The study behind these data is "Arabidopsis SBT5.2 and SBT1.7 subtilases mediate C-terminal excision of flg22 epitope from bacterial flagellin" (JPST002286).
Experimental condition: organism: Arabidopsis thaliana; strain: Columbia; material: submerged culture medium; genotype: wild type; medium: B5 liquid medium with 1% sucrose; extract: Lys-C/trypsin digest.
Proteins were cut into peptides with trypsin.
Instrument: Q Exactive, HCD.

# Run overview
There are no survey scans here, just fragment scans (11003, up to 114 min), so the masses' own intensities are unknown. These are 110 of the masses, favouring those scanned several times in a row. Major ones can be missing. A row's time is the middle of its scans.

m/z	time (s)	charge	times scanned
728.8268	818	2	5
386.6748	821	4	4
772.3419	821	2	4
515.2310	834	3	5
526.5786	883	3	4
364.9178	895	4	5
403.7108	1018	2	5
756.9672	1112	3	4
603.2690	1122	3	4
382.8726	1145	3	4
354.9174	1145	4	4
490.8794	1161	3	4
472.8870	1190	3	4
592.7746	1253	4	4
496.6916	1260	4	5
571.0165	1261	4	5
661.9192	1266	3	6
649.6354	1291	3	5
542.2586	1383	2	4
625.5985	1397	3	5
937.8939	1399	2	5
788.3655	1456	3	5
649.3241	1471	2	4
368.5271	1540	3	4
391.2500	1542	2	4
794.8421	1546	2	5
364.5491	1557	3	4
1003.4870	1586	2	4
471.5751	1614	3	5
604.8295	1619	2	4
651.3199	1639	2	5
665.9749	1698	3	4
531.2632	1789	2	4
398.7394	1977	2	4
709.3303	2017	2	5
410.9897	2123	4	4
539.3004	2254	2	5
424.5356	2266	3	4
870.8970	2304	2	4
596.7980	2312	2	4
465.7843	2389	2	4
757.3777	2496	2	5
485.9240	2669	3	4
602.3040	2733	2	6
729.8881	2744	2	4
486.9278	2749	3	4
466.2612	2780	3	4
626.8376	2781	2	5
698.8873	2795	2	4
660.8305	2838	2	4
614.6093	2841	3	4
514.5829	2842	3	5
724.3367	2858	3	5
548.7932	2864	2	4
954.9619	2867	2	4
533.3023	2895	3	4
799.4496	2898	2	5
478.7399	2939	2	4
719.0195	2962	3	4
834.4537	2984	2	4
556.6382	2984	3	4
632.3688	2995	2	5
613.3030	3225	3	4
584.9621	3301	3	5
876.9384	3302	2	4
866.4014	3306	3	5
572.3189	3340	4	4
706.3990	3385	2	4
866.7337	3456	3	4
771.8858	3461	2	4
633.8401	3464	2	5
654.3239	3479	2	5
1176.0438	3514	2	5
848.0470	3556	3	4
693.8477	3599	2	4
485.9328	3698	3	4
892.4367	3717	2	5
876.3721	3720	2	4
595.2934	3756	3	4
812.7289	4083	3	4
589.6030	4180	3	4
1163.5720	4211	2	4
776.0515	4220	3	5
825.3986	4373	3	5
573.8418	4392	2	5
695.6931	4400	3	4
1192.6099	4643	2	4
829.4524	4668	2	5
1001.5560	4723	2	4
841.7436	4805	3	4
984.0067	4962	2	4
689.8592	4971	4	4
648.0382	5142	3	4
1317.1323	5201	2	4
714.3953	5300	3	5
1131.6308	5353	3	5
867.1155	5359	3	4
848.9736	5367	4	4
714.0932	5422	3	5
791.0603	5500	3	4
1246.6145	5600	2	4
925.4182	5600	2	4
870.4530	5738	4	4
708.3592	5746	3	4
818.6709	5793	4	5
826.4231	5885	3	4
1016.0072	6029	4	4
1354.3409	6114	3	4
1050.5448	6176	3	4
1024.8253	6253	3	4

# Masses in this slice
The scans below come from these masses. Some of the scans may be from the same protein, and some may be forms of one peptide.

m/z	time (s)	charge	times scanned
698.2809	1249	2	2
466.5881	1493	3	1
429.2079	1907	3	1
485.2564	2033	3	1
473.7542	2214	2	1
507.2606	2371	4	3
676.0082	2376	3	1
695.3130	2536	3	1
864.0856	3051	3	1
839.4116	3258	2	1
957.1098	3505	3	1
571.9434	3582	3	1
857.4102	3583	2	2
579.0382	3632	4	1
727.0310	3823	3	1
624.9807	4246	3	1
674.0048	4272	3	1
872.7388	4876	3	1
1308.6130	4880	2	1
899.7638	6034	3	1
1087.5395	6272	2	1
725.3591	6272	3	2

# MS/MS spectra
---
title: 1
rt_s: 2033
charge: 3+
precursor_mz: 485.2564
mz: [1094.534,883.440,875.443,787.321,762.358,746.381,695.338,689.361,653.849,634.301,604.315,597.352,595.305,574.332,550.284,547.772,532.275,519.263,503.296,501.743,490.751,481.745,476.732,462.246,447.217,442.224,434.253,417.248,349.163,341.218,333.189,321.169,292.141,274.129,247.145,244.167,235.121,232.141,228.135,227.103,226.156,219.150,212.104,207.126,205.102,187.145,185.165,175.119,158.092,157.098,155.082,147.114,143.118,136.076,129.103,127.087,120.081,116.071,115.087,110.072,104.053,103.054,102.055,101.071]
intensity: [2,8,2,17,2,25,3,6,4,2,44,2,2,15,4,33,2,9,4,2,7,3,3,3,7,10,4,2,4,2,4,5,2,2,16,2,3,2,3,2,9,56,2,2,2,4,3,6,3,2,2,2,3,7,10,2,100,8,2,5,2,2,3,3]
Possible identities:
  FVIGGPHGDAGLTGR (confidence 99%)
Source protein: S-adenosylmethionine synthase 3 (METK3, Q9SJL8, Arabidopsis thaliana) (or a close relative)
Marked peaks:
110.072: Imm-H
120.081: Imm-F
127.087: internal GP-CO
155.082: internal GP
158.092: y1-NH3
175.119: y1
207.126: internal PH-CO
212.104: internal GGP
219.150: a2
228.135: internal IGG
232.141: y2
235.121: internal PH
247.145: b2
292.141: internal GPH
333.189: y3
349.163: internal GGPH
417.248: b4
442.224: y9++
481.745: y10-H2O++
490.751: y10++
503.296: y5
519.263: y11++
547.772: y12++
574.332: y6
595.305: y13-H2O++
604.315: y13++
653.849: y14++
689.361: y7
746.381: y8
883.440: y9
1094.534: y12

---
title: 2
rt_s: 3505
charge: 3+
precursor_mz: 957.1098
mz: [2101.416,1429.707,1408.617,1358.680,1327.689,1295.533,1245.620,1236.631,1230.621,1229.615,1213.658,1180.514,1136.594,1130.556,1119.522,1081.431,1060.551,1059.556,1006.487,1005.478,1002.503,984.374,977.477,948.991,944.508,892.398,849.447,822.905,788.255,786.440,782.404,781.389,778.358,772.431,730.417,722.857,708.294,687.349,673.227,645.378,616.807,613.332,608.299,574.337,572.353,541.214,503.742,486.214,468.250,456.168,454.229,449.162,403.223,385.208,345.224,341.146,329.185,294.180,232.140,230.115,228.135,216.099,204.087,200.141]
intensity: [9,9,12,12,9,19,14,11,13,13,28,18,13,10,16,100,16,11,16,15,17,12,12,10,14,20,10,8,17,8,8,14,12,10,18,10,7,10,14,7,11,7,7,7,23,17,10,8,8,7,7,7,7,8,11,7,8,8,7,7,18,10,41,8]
Possible identities:
  SRDYQGANINLSAALDVPGNC(+57.02)EDDFK (confidence 90%)
Source protein: Pectinesterase inhibitor 12 (PMEI12, Q9FJR5, Arabidopsis thaliana)
Marked peaks:
230.115: internal SAA
294.180: y2
541.214: y9++
608.299: b11-NH3++
616.807: b11++
673.227: internal PGNC(+57.02)ED
722.857: b14-NH3++
778.358: b7
892.398: b8
984.374: y8
1005.478: b9
1006.487: b9 M+1
1081.431: y9
1119.522: b10
1180.514: y10
1295.533: y11
1408.617: y12

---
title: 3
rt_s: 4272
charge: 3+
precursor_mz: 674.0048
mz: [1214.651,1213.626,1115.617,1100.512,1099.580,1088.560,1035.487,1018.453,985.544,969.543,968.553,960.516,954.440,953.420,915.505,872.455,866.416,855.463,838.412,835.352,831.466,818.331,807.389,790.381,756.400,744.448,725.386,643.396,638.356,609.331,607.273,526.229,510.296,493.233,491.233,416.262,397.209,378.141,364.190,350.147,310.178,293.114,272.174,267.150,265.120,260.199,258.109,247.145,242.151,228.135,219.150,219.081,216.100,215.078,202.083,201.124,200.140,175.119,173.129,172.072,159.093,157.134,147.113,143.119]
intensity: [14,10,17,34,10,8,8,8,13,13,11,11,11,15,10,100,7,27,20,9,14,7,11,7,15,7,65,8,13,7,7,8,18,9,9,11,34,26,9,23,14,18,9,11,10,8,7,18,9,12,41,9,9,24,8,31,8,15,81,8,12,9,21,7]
Possible identities:
  SLYESNLNNLFSQLSYK (confidence 99%)
Source protein: Cysteine-rich repeat secretory protein 38 (CRRSP38, Q9LRJ9, Arabidopsis thaliana)
Marked peaks:
147.113: y1
173.129: a2
200.140: internal NL-CO
201.124: b2
202.083: internal SN
216.100: internal SQ
228.135: internal NL
242.151: internal QL
265.120: internal YE-CO
293.114: internal YE
310.178: y2
364.190: b3
397.209: y3
493.233: b4
510.296: y4
638.356: y5
725.386: y6
807.389: b7
872.455: y7
985.544: y8
1018.453: b9-NH3
1035.487: b9
1099.580: y9
1213.626: y10

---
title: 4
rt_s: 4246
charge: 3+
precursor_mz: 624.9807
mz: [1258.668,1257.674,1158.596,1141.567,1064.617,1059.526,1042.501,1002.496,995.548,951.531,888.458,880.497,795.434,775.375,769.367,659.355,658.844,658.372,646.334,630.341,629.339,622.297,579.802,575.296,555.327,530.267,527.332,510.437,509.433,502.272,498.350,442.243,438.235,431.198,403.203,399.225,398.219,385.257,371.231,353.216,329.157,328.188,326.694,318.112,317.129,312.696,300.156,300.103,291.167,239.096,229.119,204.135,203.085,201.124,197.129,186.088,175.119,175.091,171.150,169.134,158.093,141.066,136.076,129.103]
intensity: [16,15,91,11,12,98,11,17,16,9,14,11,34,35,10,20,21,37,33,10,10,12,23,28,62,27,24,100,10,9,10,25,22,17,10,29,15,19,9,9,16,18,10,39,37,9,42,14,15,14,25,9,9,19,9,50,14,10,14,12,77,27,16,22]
Possible identities:
  NAMADLVVGNLEAHFSGK (confidence 99%)
Source protein: Glyoxylate/hydroxypyruvate reductase A HPR2 (HPR2, Q9CA90, Arabidopsis thaliana)
Marked peaks:
129.103: y1-H2O
158.093: a2
175.091: internal AM-CO
186.088: b2
201.124: internal DL-CO
203.085: internal AM
204.135: y2
229.119: internal DL
291.167: y3
300.103: b3-NH3
300.156: internal ADL
317.129: b3
318.112: internal MAD
328.188: internal DLV
399.225: internal ADLV
431.198: internal MADL
438.235: y4
530.267: y10++
575.296: y5
579.802: y11++
629.339: y12++
646.334: y6
775.375: y7
888.458: y8
1002.496: y9
1042.501: y10-NH3
1059.526: y10
1141.567: y11-NH3
1158.596: y11
1257.674: y12
1258.668: y12 M+1

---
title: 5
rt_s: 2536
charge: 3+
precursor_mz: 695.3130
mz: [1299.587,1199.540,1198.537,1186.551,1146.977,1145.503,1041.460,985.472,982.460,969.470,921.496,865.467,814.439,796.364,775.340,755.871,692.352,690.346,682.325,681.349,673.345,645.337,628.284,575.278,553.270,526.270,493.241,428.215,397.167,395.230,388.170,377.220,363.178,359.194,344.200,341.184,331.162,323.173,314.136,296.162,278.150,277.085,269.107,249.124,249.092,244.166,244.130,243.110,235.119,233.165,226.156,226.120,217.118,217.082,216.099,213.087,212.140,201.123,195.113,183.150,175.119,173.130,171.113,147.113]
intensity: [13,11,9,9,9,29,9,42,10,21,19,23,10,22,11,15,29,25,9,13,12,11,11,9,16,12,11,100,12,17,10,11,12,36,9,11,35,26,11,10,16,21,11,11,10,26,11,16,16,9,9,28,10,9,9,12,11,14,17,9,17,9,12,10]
Possible identities:
  M(+15.99)ETFLFTSESVNEGHPDK (confidence 99%)
Source protein: S-adenosylmethionine synthase 3 (METK3, Q9SJL8, Arabidopsis thaliana) (or a close relative)
Marked peaks:
147.113: y1
213.087: b2-CH4SO
244.130: y2-H2O
249.092: a2
277.085: b2
314.136: b3-CH4SO
341.184: y3-H2O
359.194: y3
553.270: y5
682.325: y6
796.364: y7
982.460: y9
1198.537: y11
1199.540: y11 M+1
1299.587: y12

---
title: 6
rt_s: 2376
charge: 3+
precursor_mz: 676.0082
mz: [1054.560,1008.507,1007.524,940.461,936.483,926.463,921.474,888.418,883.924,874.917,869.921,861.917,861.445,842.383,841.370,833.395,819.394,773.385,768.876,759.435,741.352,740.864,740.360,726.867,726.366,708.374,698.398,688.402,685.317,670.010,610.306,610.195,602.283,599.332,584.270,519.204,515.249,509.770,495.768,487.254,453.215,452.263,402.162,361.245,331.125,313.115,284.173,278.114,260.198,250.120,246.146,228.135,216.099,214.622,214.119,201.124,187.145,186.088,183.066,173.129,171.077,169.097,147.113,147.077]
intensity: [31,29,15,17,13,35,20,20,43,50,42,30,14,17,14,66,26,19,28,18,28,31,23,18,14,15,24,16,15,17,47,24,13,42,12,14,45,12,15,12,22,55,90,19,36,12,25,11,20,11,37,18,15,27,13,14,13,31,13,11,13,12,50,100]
Possible identities:
  RRDC(+57.02)GLFLSGGPYGETIK (confidence 99%)
Source protein: hypothetical protein (At4g07820, A0A654FMC7, Arabidopsis thaliana)
Marked peaks:
147.113: y1
214.622: b3++
260.198: y2
361.245: y3
509.770: b8++
610.306: b11++
670.010: precursor-H2O+++
740.360: b13++
740.864: b13++ M+1
741.352: b6-NH3
768.876: b14++
833.395: b15++
874.917: b16-H2O++
883.924: b16++
888.418: b7-NH3
921.474: y9
926.463: y17-H2O++
940.461: b17++
1008.507: y10

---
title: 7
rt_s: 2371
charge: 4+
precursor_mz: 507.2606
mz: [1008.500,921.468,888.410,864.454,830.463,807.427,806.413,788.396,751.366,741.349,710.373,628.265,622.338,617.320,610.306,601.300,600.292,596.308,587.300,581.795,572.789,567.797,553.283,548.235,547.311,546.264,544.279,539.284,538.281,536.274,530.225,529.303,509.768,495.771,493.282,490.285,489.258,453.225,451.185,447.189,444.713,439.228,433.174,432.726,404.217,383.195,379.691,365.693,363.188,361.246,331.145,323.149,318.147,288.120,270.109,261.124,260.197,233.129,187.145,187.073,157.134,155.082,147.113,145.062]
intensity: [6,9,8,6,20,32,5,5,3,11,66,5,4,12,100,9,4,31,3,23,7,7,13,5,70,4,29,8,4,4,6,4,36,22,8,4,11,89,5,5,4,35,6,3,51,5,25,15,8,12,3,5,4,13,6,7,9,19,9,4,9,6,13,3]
The same neutral mass as scan 6, in a different charge state and at about the same time. Shared peaks include that scan's b8++, b11++, y1, y2, y3, y9 and y10.
Possible identities:
  RRDC(+57.02)GLFLSGGPYGETIK (confidence 99%)
Source protein: hypothetical protein (At4g07820, A0A654FMC7, Arabidopsis thaliana)
Marked peaks:
145.062: internal SG
147.113: y1
155.082: internal GP
187.073: internal GE
233.129: internal PY-CO
260.197: y2
261.124: internal PY
270.109: internal GET-H2O
288.120: internal GET
318.147: internal GPY
323.149: b5++
331.145: internal C(+57.02)GL
361.246: y3
379.691: b6++
404.217: y7++
432.726: y8++
444.713: b7-NH3++
447.189: internal PYGE
451.185: internal YGET
453.225: b7++
490.285: y4
509.768: b8++
529.303: y5-H2O
544.279: b9-H2O++
547.311: y5
548.235: internal PYGET
553.283: b9++
572.789: b10-H2O++
581.795: b10++
601.300: b11-H2O++
610.306: b11++
628.265: b5-NH3
710.373: y6
741.349: b6-NH3
807.427: y7
864.454: y8
888.410: b7-NH3
921.468: y9
1008.500: y10

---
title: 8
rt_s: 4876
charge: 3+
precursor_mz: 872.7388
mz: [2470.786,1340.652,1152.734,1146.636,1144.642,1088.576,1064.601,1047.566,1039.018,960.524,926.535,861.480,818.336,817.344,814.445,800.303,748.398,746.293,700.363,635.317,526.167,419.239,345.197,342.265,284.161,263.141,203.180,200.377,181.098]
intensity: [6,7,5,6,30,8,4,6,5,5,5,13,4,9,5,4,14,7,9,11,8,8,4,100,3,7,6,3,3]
Possible identities:
  C(+57.02)NNGGFLAIC(+57.02)SYDPSVILSERPF (confidence 90%)
Source protein: hypothetical protein (At4g07820, A0A654FMC7, Arabidopsis thaliana)
Marked peaks:
263.141: y2
284.161: internal PSV
419.239: y3
635.317: y5
746.293: b7-NH3
748.398: y6
817.344: b8-NH3
861.480: y7
1047.566: y9
1144.642: y10

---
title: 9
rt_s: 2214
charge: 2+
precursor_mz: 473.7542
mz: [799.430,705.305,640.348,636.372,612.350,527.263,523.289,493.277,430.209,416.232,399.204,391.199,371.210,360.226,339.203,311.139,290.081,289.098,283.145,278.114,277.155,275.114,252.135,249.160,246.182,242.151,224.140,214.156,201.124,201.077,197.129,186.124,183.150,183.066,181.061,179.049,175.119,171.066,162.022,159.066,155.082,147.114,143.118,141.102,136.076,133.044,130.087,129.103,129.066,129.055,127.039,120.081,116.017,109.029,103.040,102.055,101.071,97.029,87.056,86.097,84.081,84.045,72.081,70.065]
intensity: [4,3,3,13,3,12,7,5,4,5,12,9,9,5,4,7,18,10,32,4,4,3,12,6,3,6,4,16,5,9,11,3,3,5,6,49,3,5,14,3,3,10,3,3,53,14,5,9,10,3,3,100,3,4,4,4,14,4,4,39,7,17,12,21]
Possible identities:
  FYLYNVK (confidence 99%)
Source protein: Cysteine-rich repeat secretory protein 38 (CRRSP38, Q9LRJ9, Arabidopsis thaliana)
Marked peaks:
72.081: Imm-V
84.081: Imm-K-NH3
86.097: Imm-L/I
87.056: Imm-N
120.081: Imm-F
129.103: y1-H2O
130.087: y1-NH3
136.076: Imm-Y
147.114: y1
246.182: y2
249.160: internal YL-CO
277.155: internal YL
278.114: internal YN
283.145: a2
311.139: b2
360.226: y3
391.199: internal LYN
523.289: y4
636.372: y5
799.430: y6
Probable second peptide in the scan: QLPPGFQC(+57.02) (2+, m/z 473.72): y1 179.049, b2 242.151, b3 339.203, b5 493.277, b6 640.348, y6 705.305

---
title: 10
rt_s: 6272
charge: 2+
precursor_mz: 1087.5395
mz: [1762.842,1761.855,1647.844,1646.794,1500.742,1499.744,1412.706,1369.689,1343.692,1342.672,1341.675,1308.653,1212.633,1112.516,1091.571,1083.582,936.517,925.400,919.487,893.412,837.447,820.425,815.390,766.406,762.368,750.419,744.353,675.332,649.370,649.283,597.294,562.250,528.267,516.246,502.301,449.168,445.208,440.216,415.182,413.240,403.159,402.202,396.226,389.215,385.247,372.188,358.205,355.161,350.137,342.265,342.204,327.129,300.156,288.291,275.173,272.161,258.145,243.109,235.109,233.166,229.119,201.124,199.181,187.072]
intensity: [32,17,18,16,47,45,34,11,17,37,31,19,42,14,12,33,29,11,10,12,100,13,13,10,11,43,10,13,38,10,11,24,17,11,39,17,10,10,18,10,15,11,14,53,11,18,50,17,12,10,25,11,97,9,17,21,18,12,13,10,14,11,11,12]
Possible identities:
  ADIIDFSAEEFVSTFLNQK (confidence 99%)
Source protein: hypothetical protein (At4g07820, A0A654FMC7, Arabidopsis thaliana)
Marked peaks:
187.072: b2
201.124: internal DI-CO
229.119: internal DI
235.109: internal FS
243.109: internal NQ
258.145: y2-NH3
272.161: a3
275.173: y2
300.156: b3
342.204: internal DII
350.137: internal DFS
372.188: y3-NH3
385.247: a4
389.215: y3
413.240: b4
502.301: y4
528.267: b5
649.370: y5
675.332: b6
744.353: b7-H2O
750.419: y6
762.368: b7
815.390: b8-H2O
820.425: y7-NH3
837.447: y7
919.487: y8-NH3
936.517: y8
1083.582: y9
1212.633: y10
1341.675: y11
1342.672: y11 M+1
1412.706: y12
1499.744: y13
1500.742: y13 M+1
1646.794: y14
1761.855: y15

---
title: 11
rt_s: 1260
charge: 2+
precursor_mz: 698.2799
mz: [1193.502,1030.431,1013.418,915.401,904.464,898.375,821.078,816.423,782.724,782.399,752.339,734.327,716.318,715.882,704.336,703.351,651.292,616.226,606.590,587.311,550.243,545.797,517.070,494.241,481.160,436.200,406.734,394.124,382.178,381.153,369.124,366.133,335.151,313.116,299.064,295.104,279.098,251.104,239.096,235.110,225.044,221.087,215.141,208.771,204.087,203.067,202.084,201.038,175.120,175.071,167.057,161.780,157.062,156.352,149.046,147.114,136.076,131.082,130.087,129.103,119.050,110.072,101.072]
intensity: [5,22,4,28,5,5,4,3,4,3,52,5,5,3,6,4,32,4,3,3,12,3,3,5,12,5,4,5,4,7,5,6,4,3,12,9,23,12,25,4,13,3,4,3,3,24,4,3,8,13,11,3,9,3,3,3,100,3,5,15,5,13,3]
Possible identities:
  SDYDYTTNTC(+57.02)R (confidence 99%)
Source protein: hypothetical protein (At4g07820, A0A654FMC7, Arabidopsis thaliana)
Marked peaks:
136.076: Imm-Y
175.071: a2
175.120: y1
203.067: b2
251.104: internal DY-CO
279.098: internal DY
335.151: y2
366.133: b3
394.124: internal DYD
436.200: y3
481.160: b4
550.243: y4
651.292: y5
734.327: y6-H2O
752.339: y6
898.375: y7-NH3
915.401: y7
1030.431: y8
1193.502: y9

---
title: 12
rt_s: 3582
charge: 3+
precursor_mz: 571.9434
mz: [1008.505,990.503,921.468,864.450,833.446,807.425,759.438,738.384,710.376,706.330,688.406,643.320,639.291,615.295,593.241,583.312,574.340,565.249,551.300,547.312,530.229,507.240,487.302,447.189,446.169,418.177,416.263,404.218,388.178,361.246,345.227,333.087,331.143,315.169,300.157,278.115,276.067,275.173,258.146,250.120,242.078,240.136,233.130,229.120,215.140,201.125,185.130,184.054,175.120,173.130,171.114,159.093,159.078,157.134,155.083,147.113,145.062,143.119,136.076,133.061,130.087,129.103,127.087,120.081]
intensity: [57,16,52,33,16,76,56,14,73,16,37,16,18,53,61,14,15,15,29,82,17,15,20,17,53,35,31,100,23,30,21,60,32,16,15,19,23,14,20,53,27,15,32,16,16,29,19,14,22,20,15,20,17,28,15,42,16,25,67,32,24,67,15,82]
Against scan 6, the neutral mass is about 312.19 Da lighter. Recurring here: that scan's y1, y3, y9 and y10.
Possible identities:
  DC(+57.02)GLFLSGGPYGETIK (confidence 99%)
Source protein: hypothetical protein (At4g07820, A0A654FMC7, Arabidopsis thaliana)
Marked peaks:
120.081: Imm-F
127.087: internal GP-CO
129.103: y1-H2O
130.087: y1-NH3
136.076: Imm-Y
143.119: internal GL-CO
145.062: internal SG
147.113: y1
155.083: internal GP
171.114: internal GL
173.130: internal LS-CO
201.125: internal LS
215.140: internal TI
240.136: internal LSG-H2O
258.146: internal LSG
276.067: b2
315.169: internal LSGG
331.143: internal C(+57.02)GL
333.087: b3
361.246: y3
404.218: y7++
418.177: a4
446.169: b4
447.189: internal PYGE
547.312: y5
565.249: a5
593.241: b5
706.330: b6
710.376: y6
807.425: y7
864.450: y8
921.468: y9
990.503: y10-H2O
1008.505: y10

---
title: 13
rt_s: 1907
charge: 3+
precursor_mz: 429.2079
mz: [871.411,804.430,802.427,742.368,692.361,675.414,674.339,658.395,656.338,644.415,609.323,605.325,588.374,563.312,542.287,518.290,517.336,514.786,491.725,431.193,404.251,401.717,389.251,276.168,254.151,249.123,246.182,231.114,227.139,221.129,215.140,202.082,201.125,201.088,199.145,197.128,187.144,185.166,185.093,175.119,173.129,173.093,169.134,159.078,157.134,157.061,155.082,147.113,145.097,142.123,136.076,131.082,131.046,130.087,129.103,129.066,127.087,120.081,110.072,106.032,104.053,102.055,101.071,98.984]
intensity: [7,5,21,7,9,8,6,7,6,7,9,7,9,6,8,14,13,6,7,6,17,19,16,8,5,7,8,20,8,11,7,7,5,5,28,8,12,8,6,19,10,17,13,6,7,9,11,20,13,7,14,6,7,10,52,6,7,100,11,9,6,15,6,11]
Possible identities:
  ITAEEAEHMVR (confidence 90%)
Source protein: Calmodulin-like protein 9 (CML9, Q9S744, Arabidopsis thaliana)
Marked peaks:
102.055: Imm-E
104.053: Imm-M
110.072: Imm-H
175.119: y1
187.144: a2
197.128: b2-H2O
215.140: b2
491.725: y8-H2O++
542.287: y4
742.368: y6
871.411: y7

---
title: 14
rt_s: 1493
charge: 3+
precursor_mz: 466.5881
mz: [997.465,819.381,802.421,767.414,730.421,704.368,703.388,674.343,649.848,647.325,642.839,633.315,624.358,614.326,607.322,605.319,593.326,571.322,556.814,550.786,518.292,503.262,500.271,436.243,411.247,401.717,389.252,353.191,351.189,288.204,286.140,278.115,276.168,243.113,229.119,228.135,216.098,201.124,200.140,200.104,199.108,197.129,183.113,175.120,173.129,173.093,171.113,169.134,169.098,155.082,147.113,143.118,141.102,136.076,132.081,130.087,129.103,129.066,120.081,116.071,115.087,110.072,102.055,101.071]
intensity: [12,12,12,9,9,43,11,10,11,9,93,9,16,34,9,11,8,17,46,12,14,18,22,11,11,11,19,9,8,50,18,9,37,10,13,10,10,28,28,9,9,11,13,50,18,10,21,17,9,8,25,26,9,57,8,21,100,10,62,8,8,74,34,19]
Possible identities:
  LGDLQSGRPGEIR (confidence 99%)
Source protein: Peroxidase 17 (PER17, Q9SJZ2, Arabidopsis thaliana)
Marked peaks:
101.071: Imm-Q
102.055: Imm-E
143.118: a2
171.113: b2
175.120: y1
286.140: b3
288.204: y2
436.243: y8++
500.271: y9++
556.814: y10++
571.322: y5
605.319: y11-H2O++
642.839: y12++
767.414: y7-NH3

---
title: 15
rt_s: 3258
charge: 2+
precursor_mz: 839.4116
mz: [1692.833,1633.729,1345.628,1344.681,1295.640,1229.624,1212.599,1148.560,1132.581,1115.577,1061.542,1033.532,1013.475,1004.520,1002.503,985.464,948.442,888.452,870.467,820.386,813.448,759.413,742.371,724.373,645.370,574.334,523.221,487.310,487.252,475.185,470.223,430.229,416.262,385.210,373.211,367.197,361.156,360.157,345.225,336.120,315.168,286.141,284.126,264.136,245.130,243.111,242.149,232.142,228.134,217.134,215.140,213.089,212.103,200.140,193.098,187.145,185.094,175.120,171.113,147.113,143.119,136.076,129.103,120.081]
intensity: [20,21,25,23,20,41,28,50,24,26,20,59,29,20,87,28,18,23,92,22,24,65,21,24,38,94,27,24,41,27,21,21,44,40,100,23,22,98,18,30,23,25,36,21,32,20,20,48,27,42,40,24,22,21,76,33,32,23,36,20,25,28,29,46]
Possible identities:
  VADPFDYGGGIVNPEK (confidence 99%)
Source protein: Subtilisin-like protease SBT3.5 (SBT3.5, Q9MAP7, Arabidopsis thaliana)
Marked peaks:
120.081: Imm-F
129.103: y1-H2O
136.076: Imm-Y
143.119: a2
147.113: y1
171.113: b2
228.134: internal GGI
284.126: internal ADP
286.141: b3
336.120: internal DYG
360.157: internal DPF
373.211: y3
470.223: y4-NH3
475.185: internal DPFD
487.252: y4
523.221: internal PFDY
813.448: y8
870.467: y9
1033.532: y10
1148.560: y11
1295.640: y12

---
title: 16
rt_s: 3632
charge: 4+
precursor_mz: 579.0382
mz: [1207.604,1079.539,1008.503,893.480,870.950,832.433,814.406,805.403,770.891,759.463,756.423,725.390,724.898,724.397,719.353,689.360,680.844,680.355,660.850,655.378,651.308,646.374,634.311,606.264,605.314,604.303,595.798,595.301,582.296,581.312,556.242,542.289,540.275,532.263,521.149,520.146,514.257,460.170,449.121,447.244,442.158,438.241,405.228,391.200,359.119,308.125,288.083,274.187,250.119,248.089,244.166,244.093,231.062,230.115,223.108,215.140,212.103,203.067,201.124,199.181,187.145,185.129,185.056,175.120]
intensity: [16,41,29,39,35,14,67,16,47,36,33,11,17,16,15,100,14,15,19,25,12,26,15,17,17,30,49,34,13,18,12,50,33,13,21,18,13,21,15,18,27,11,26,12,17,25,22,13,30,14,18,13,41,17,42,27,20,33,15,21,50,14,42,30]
Possible identities:
  DDQTLLSYGLQADHTIHMVR (confidence 99%)
Source protein: Ubiquitin domain-containing protein DSK2b (DSK2B, Q9SII8, Arabidopsis thaliana)
Marked peaks:
175.120: y1
187.145: internal TL-CO
201.124: internal LS
203.067: a2
212.103: internal QT-H2O
215.140: internal TL
230.115: internal QT
231.062: b2
244.093: internal DQ
274.187: y2
308.125: internal SYG
359.119: b3
405.228: y3
438.241: y7-H2O++
442.158: b4-H2O
447.244: y7++
460.170: b4
514.257: y13+++
540.275: y9++
542.289: y4
595.301: y10-H2O++
595.798: y10-NH3++
604.303: y10++
655.378: y5
660.850: y11++
680.355: y12-H2O++
680.844: y12-NH3++
689.360: y12++
756.423: y6
770.891: y13++
805.403: y14-H2O++
814.406: y14++
870.950: y15++
893.480: y7
1008.503: y8
1079.539: y9
1207.604: y10

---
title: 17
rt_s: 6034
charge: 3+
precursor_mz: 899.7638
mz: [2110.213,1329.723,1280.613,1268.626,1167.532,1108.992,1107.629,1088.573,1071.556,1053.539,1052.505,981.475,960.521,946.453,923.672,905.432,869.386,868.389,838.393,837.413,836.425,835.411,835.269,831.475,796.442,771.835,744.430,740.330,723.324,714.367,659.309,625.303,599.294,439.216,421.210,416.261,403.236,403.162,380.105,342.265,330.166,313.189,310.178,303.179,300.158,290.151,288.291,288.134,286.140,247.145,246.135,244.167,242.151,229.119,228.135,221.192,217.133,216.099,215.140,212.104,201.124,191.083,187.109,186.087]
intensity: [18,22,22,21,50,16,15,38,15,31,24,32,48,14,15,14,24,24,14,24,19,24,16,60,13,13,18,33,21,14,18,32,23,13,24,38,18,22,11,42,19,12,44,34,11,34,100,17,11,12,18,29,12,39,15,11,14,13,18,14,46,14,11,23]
Possible identities:
  DLTWDVSGLGPFELDALQDWEYK (confidence 99%)
Source protein: Membrane steroid-binding protein 1 (MSBP1, Q9XFM6, Arabidopsis thaliana)
Marked peaks:
201.124: a2
228.135: internal GLG
229.119: b2
300.158: internal LDA
310.178: y2
313.189: internal ALQ
330.166: b3
403.162: internal TWD
421.210: y3-H2O
439.216: y3
625.303: y4
740.330: y5
868.389: y6
869.386: y6 M+1
981.475: y7
1052.505: y8
1167.532: y9
1280.613: y10

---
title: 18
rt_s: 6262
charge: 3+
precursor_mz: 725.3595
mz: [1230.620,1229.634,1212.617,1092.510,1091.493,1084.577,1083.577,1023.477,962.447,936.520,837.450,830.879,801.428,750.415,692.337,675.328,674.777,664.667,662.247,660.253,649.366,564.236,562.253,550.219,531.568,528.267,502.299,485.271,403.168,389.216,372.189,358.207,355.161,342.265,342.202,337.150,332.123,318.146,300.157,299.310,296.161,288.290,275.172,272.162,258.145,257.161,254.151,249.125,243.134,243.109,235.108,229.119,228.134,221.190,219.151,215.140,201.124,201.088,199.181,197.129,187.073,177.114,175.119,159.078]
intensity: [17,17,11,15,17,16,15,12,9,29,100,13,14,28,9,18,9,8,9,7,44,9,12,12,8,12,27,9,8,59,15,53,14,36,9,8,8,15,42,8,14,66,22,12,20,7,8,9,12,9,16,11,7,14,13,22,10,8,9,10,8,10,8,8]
Same neutral mass as scan 10, in a different charge state and at about the same time. The peaks in common include that scan's y3, y4, y5, y6, y7, y8, y9 and y10.
Possible identities:
  ADIIDFSAEEFVSTFLNQK (confidence 99%)
Source protein: hypothetical protein (At4g07820, A0A654FMC7, Arabidopsis thaliana)
Marked peaks:
159.078: a2
187.073: b2
201.088: internal AE
201.124: internal DI-CO
228.134: internal LN
229.119: internal DI
235.108: internal FS
243.109: internal NQ
249.125: internal TF
257.161: y2-H2O
258.145: y2-NH3
272.162: a3
275.172: y2
300.157: b3
342.202: internal DII
372.189: y3-NH3
389.216: y3
485.271: y4-NH3
502.299: y4
528.267: b5
649.366: y5
675.328: b6
750.415: y6
837.450: y7
936.520: y8
962.447: b9
1083.577: y9
1084.577: y9 M+1
1091.493: b10
1212.617: y10

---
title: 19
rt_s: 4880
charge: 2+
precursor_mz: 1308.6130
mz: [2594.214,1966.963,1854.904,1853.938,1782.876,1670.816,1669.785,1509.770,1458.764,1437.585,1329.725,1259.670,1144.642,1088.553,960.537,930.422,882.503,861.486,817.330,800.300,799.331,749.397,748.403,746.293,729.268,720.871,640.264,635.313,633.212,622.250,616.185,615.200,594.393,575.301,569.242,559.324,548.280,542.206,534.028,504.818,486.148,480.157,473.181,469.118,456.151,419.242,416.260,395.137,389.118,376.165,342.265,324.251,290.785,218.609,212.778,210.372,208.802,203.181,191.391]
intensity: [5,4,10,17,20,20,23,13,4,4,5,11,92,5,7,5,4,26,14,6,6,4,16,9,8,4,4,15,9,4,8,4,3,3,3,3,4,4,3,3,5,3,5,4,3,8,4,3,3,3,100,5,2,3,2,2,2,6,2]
Same neutral mass as scan 8, in a different charge state and at about the same time. Shared peaks include scan 8's y3, y5, y6, y7 and y10.
Possible identities:
  C(+57.02)NNGGFLAIC(+57.02)SYDPSVILSERPF (confidence 99%)
Source protein: hypothetical protein (At4g07820, A0A654FMC7, Arabidopsis thaliana)
Marked peaks:
376.165: internal NGGF
389.118: b3
419.242: y3
486.148: b5-NH3
548.280: y4
633.212: b6-NH3
635.313: y5
746.293: b7-NH3
748.403: y6
817.330: b8-NH3
861.486: y7
930.422: b9-NH3
960.537: y8
1144.642: y10
1259.670: y11
1509.770: y13
1669.785: y14
1782.876: y15
1853.938: y16
1966.963: y17

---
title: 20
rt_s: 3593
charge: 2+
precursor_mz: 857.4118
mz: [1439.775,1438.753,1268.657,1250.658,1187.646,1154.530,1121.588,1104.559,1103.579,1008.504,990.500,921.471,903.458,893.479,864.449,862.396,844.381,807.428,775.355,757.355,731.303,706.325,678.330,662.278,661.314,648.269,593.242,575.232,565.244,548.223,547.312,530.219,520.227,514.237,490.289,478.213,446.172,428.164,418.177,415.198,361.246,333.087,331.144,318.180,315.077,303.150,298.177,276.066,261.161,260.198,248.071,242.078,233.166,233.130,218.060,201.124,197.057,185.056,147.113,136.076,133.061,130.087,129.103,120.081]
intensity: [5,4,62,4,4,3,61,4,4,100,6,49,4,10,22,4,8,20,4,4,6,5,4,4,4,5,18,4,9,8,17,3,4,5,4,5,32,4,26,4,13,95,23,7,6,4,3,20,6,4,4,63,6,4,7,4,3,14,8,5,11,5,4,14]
The same neutral mass as scan 12, in a different charge state and at about the same time. The peaks in common include that scan's b6, y1, y3, y5, y7, y8, y9 and y10.
Possible identities:
  DC(+57.02)GLFLSGGPYGETIK (confidence 99%)
Source protein: hypothetical protein (At4g07820, A0A654FMC7, Arabidopsis thaliana)
Marked peaks:
120.081: Imm-F
129.103: y1-H2O
130.087: y1-NH3
136.076: Imm-Y
147.113: y1
201.124: internal LS
218.060: internal C(+57.02)G
233.166: internal LF-CO
248.071: a2
260.198: y2
261.161: internal LF
276.066: b2
315.077: b3-H2O
318.180: internal GLF
331.144: internal C(+57.02)GL
333.087: b3
361.246: y3
418.177: a4
428.164: b4-H2O
446.172: b4
478.213: internal C(+57.02)GLF
490.289: y4
547.312: y5
565.244: a5
575.232: b5-H2O
593.242: b5
678.330: a6
706.325: b6
807.428: y7
864.449: y8
903.458: y9-H2O
921.471: y9
990.500: y10-H2O
1008.504: y10
1103.579: y11-H2O
1104.559: y11-NH3
1121.588: y11
1268.657: y12
1438.753: y14

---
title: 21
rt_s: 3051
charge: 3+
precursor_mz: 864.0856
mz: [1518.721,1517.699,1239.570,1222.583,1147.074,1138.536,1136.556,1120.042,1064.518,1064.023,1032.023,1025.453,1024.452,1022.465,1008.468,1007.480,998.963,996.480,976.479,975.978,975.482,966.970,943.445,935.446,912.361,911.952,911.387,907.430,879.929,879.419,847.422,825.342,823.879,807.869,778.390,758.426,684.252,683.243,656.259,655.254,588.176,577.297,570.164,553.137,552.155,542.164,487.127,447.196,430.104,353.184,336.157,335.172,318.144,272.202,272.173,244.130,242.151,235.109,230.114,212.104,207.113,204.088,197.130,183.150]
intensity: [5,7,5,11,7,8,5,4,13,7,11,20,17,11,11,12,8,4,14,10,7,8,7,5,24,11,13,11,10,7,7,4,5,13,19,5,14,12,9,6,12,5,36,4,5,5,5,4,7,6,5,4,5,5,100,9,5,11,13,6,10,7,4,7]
Possible identities:
  YATQLQQLQEM(+15.99)GFYDRAENIR (confidence 90%)
Source protein: Ubiquitin domain-containing protein DSK2b (DSK2B, Q9SII8, Arabidopsis thaliana)
Marked peaks:
207.113: a2
235.109: b2
318.144: b3-H2O
336.157: b3
447.196: b4-NH3
577.297: b5
758.426: y6
847.422: y14-CH4SO++
879.419: y14++
879.929: y14++ M+1
943.445: y15++
975.482: y16-CH4SO++
975.978: y16-CH4SO++ M+1
976.479: y16-CH4SO++ M+2
998.963: y16-NH3++
1007.480: y16++
1032.023: y17-CH4SO++
1064.023: y17++
1064.518: y17++ M+1

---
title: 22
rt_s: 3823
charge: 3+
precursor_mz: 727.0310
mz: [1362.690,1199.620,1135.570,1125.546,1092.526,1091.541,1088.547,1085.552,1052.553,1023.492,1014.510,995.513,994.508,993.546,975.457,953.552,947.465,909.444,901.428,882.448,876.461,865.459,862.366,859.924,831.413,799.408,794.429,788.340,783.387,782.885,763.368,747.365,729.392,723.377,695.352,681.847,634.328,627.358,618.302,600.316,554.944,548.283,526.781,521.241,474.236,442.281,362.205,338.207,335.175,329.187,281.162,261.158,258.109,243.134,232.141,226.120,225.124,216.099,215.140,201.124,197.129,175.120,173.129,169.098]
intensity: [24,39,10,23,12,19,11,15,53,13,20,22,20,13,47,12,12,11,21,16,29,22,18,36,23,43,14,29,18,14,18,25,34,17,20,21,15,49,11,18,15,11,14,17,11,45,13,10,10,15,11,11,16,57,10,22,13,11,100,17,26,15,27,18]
Possible identities:
  VFDRDGDGLISQLELGEGMK (confidence 99%)
Source protein: Calmodulin-like protein 9 (CML9, Q9S744, Arabidopsis thaliana)
Marked peaks:
335.175: y3
521.241: y5
634.328: y6
763.368: y7
831.413: y16++
862.366: b8
876.461: y8
909.444: y17++
947.465: a9
975.457: b9
1088.547: b10
1091.541: y10

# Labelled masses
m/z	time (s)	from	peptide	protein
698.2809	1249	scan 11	SDYDYTTNTC(+57.02)R	hypothetical protein (A0A654FMC7)
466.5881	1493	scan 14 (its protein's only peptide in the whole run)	LGDLQSGRPGEIR	PER17 (rests on one peptide)
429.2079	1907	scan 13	ITAEEAEHMVR	CML9
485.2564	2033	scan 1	FVIGGPHGDAGLTGR	METK3 (or a close relative)
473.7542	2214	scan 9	FYLYNVK	CRRSP38
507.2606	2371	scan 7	RRDC(+57.02)GLFLSGGPYGETIK	hypothetical protein (A0A654FMC7)
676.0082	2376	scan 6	RRDC(+57.02)GLFLSGGPYGETIK	hypothetical protein (A0A654FMC7)
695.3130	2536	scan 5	M(+15.99)ETFLFTSESVNEGHPDK	METK3 (or a close relative)
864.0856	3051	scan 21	YATQLQQLQEM(+15.99)GFYDRAENIR	DSK2B
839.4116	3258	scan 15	VADPFDYGGGIVNPEK	SBT3.5
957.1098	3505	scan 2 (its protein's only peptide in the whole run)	SRDYQGANINLSAALDVPGNC(+57.02)EDDFK	PMEI12 (rests on one peptide)
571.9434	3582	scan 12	DC(+57.02)GLFLSGGPYGETIK	hypothetical protein (A0A654FMC7)
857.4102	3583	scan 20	DC(+57.02)GLFLSGGPYGETIK	hypothetical protein (A0A654FMC7)
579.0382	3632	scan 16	DDQTLLSYGLQADHTIHMVR	DSK2B
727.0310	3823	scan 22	VFDRDGDGLISQLELGEGMK	CML9
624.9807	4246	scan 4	NAMADLVVGNLEAHFSGK	HPR2
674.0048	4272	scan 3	SLYESNLNNLFSQLSYK	CRRSP38
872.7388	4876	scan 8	C(+57.02)NNGGFLAIC(+57.02)SYDPSVILSERPF	hypothetical protein (A0A654FMC7)
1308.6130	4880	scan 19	C(+57.02)NNGGFLAIC(+57.02)SYDPSVILSERPF	hypothetical protein (A0A654FMC7)
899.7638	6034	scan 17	DLTWDVSGLGPFELDALQDWEYK	MSBP1
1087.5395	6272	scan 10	ADIIDFSAEEFVSTFLNQK	hypothetical protein (A0A654FMC7)
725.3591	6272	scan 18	ADIIDFSAEEFVSTFLNQK	hypothetical protein (A0A654FMC7)

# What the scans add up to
- Scans 1 and 5: 2 peptides of S-adenosylmethionine synthase 3 (METK3, Q9SJL8, Arabidopsis thaliana). These scans cover residues 1-18 and 238-252 of its 390 residues. Each could also come from a close relative.
- Scans 3 and 9: 2 peptides of Cysteine-rich repeat secretory protein 38 (CRRSP38, Q9LRJ9, Arabidopsis thaliana). These scans cover residues 50-66 and 146-152 of its 252 residues.
- Scans 6, 7, 8, 10, 11, 12, 18, 19 and 20: 5 peptides of hypothetical protein (At4g07820, A0A654FMC7, Arabidopsis thaliana). These scans cover residues 65-112 and 138-160 of its 160 residues.
- Scans 13 and 22: 2 peptides of Calmodulin-like protein 9 (CML9, Q9S744, Arabidopsis thaliana). These scans cover residues 92-111 and 117-127 of its 151 residues.
- Scans 16 and 21: 2 peptides of Ubiquitin domain-containing protein DSK2b (DSK2B, Q9SII8, Arabidopsis thaliana). These scans cover residues 69-88 and 509-529 of its 551 residues.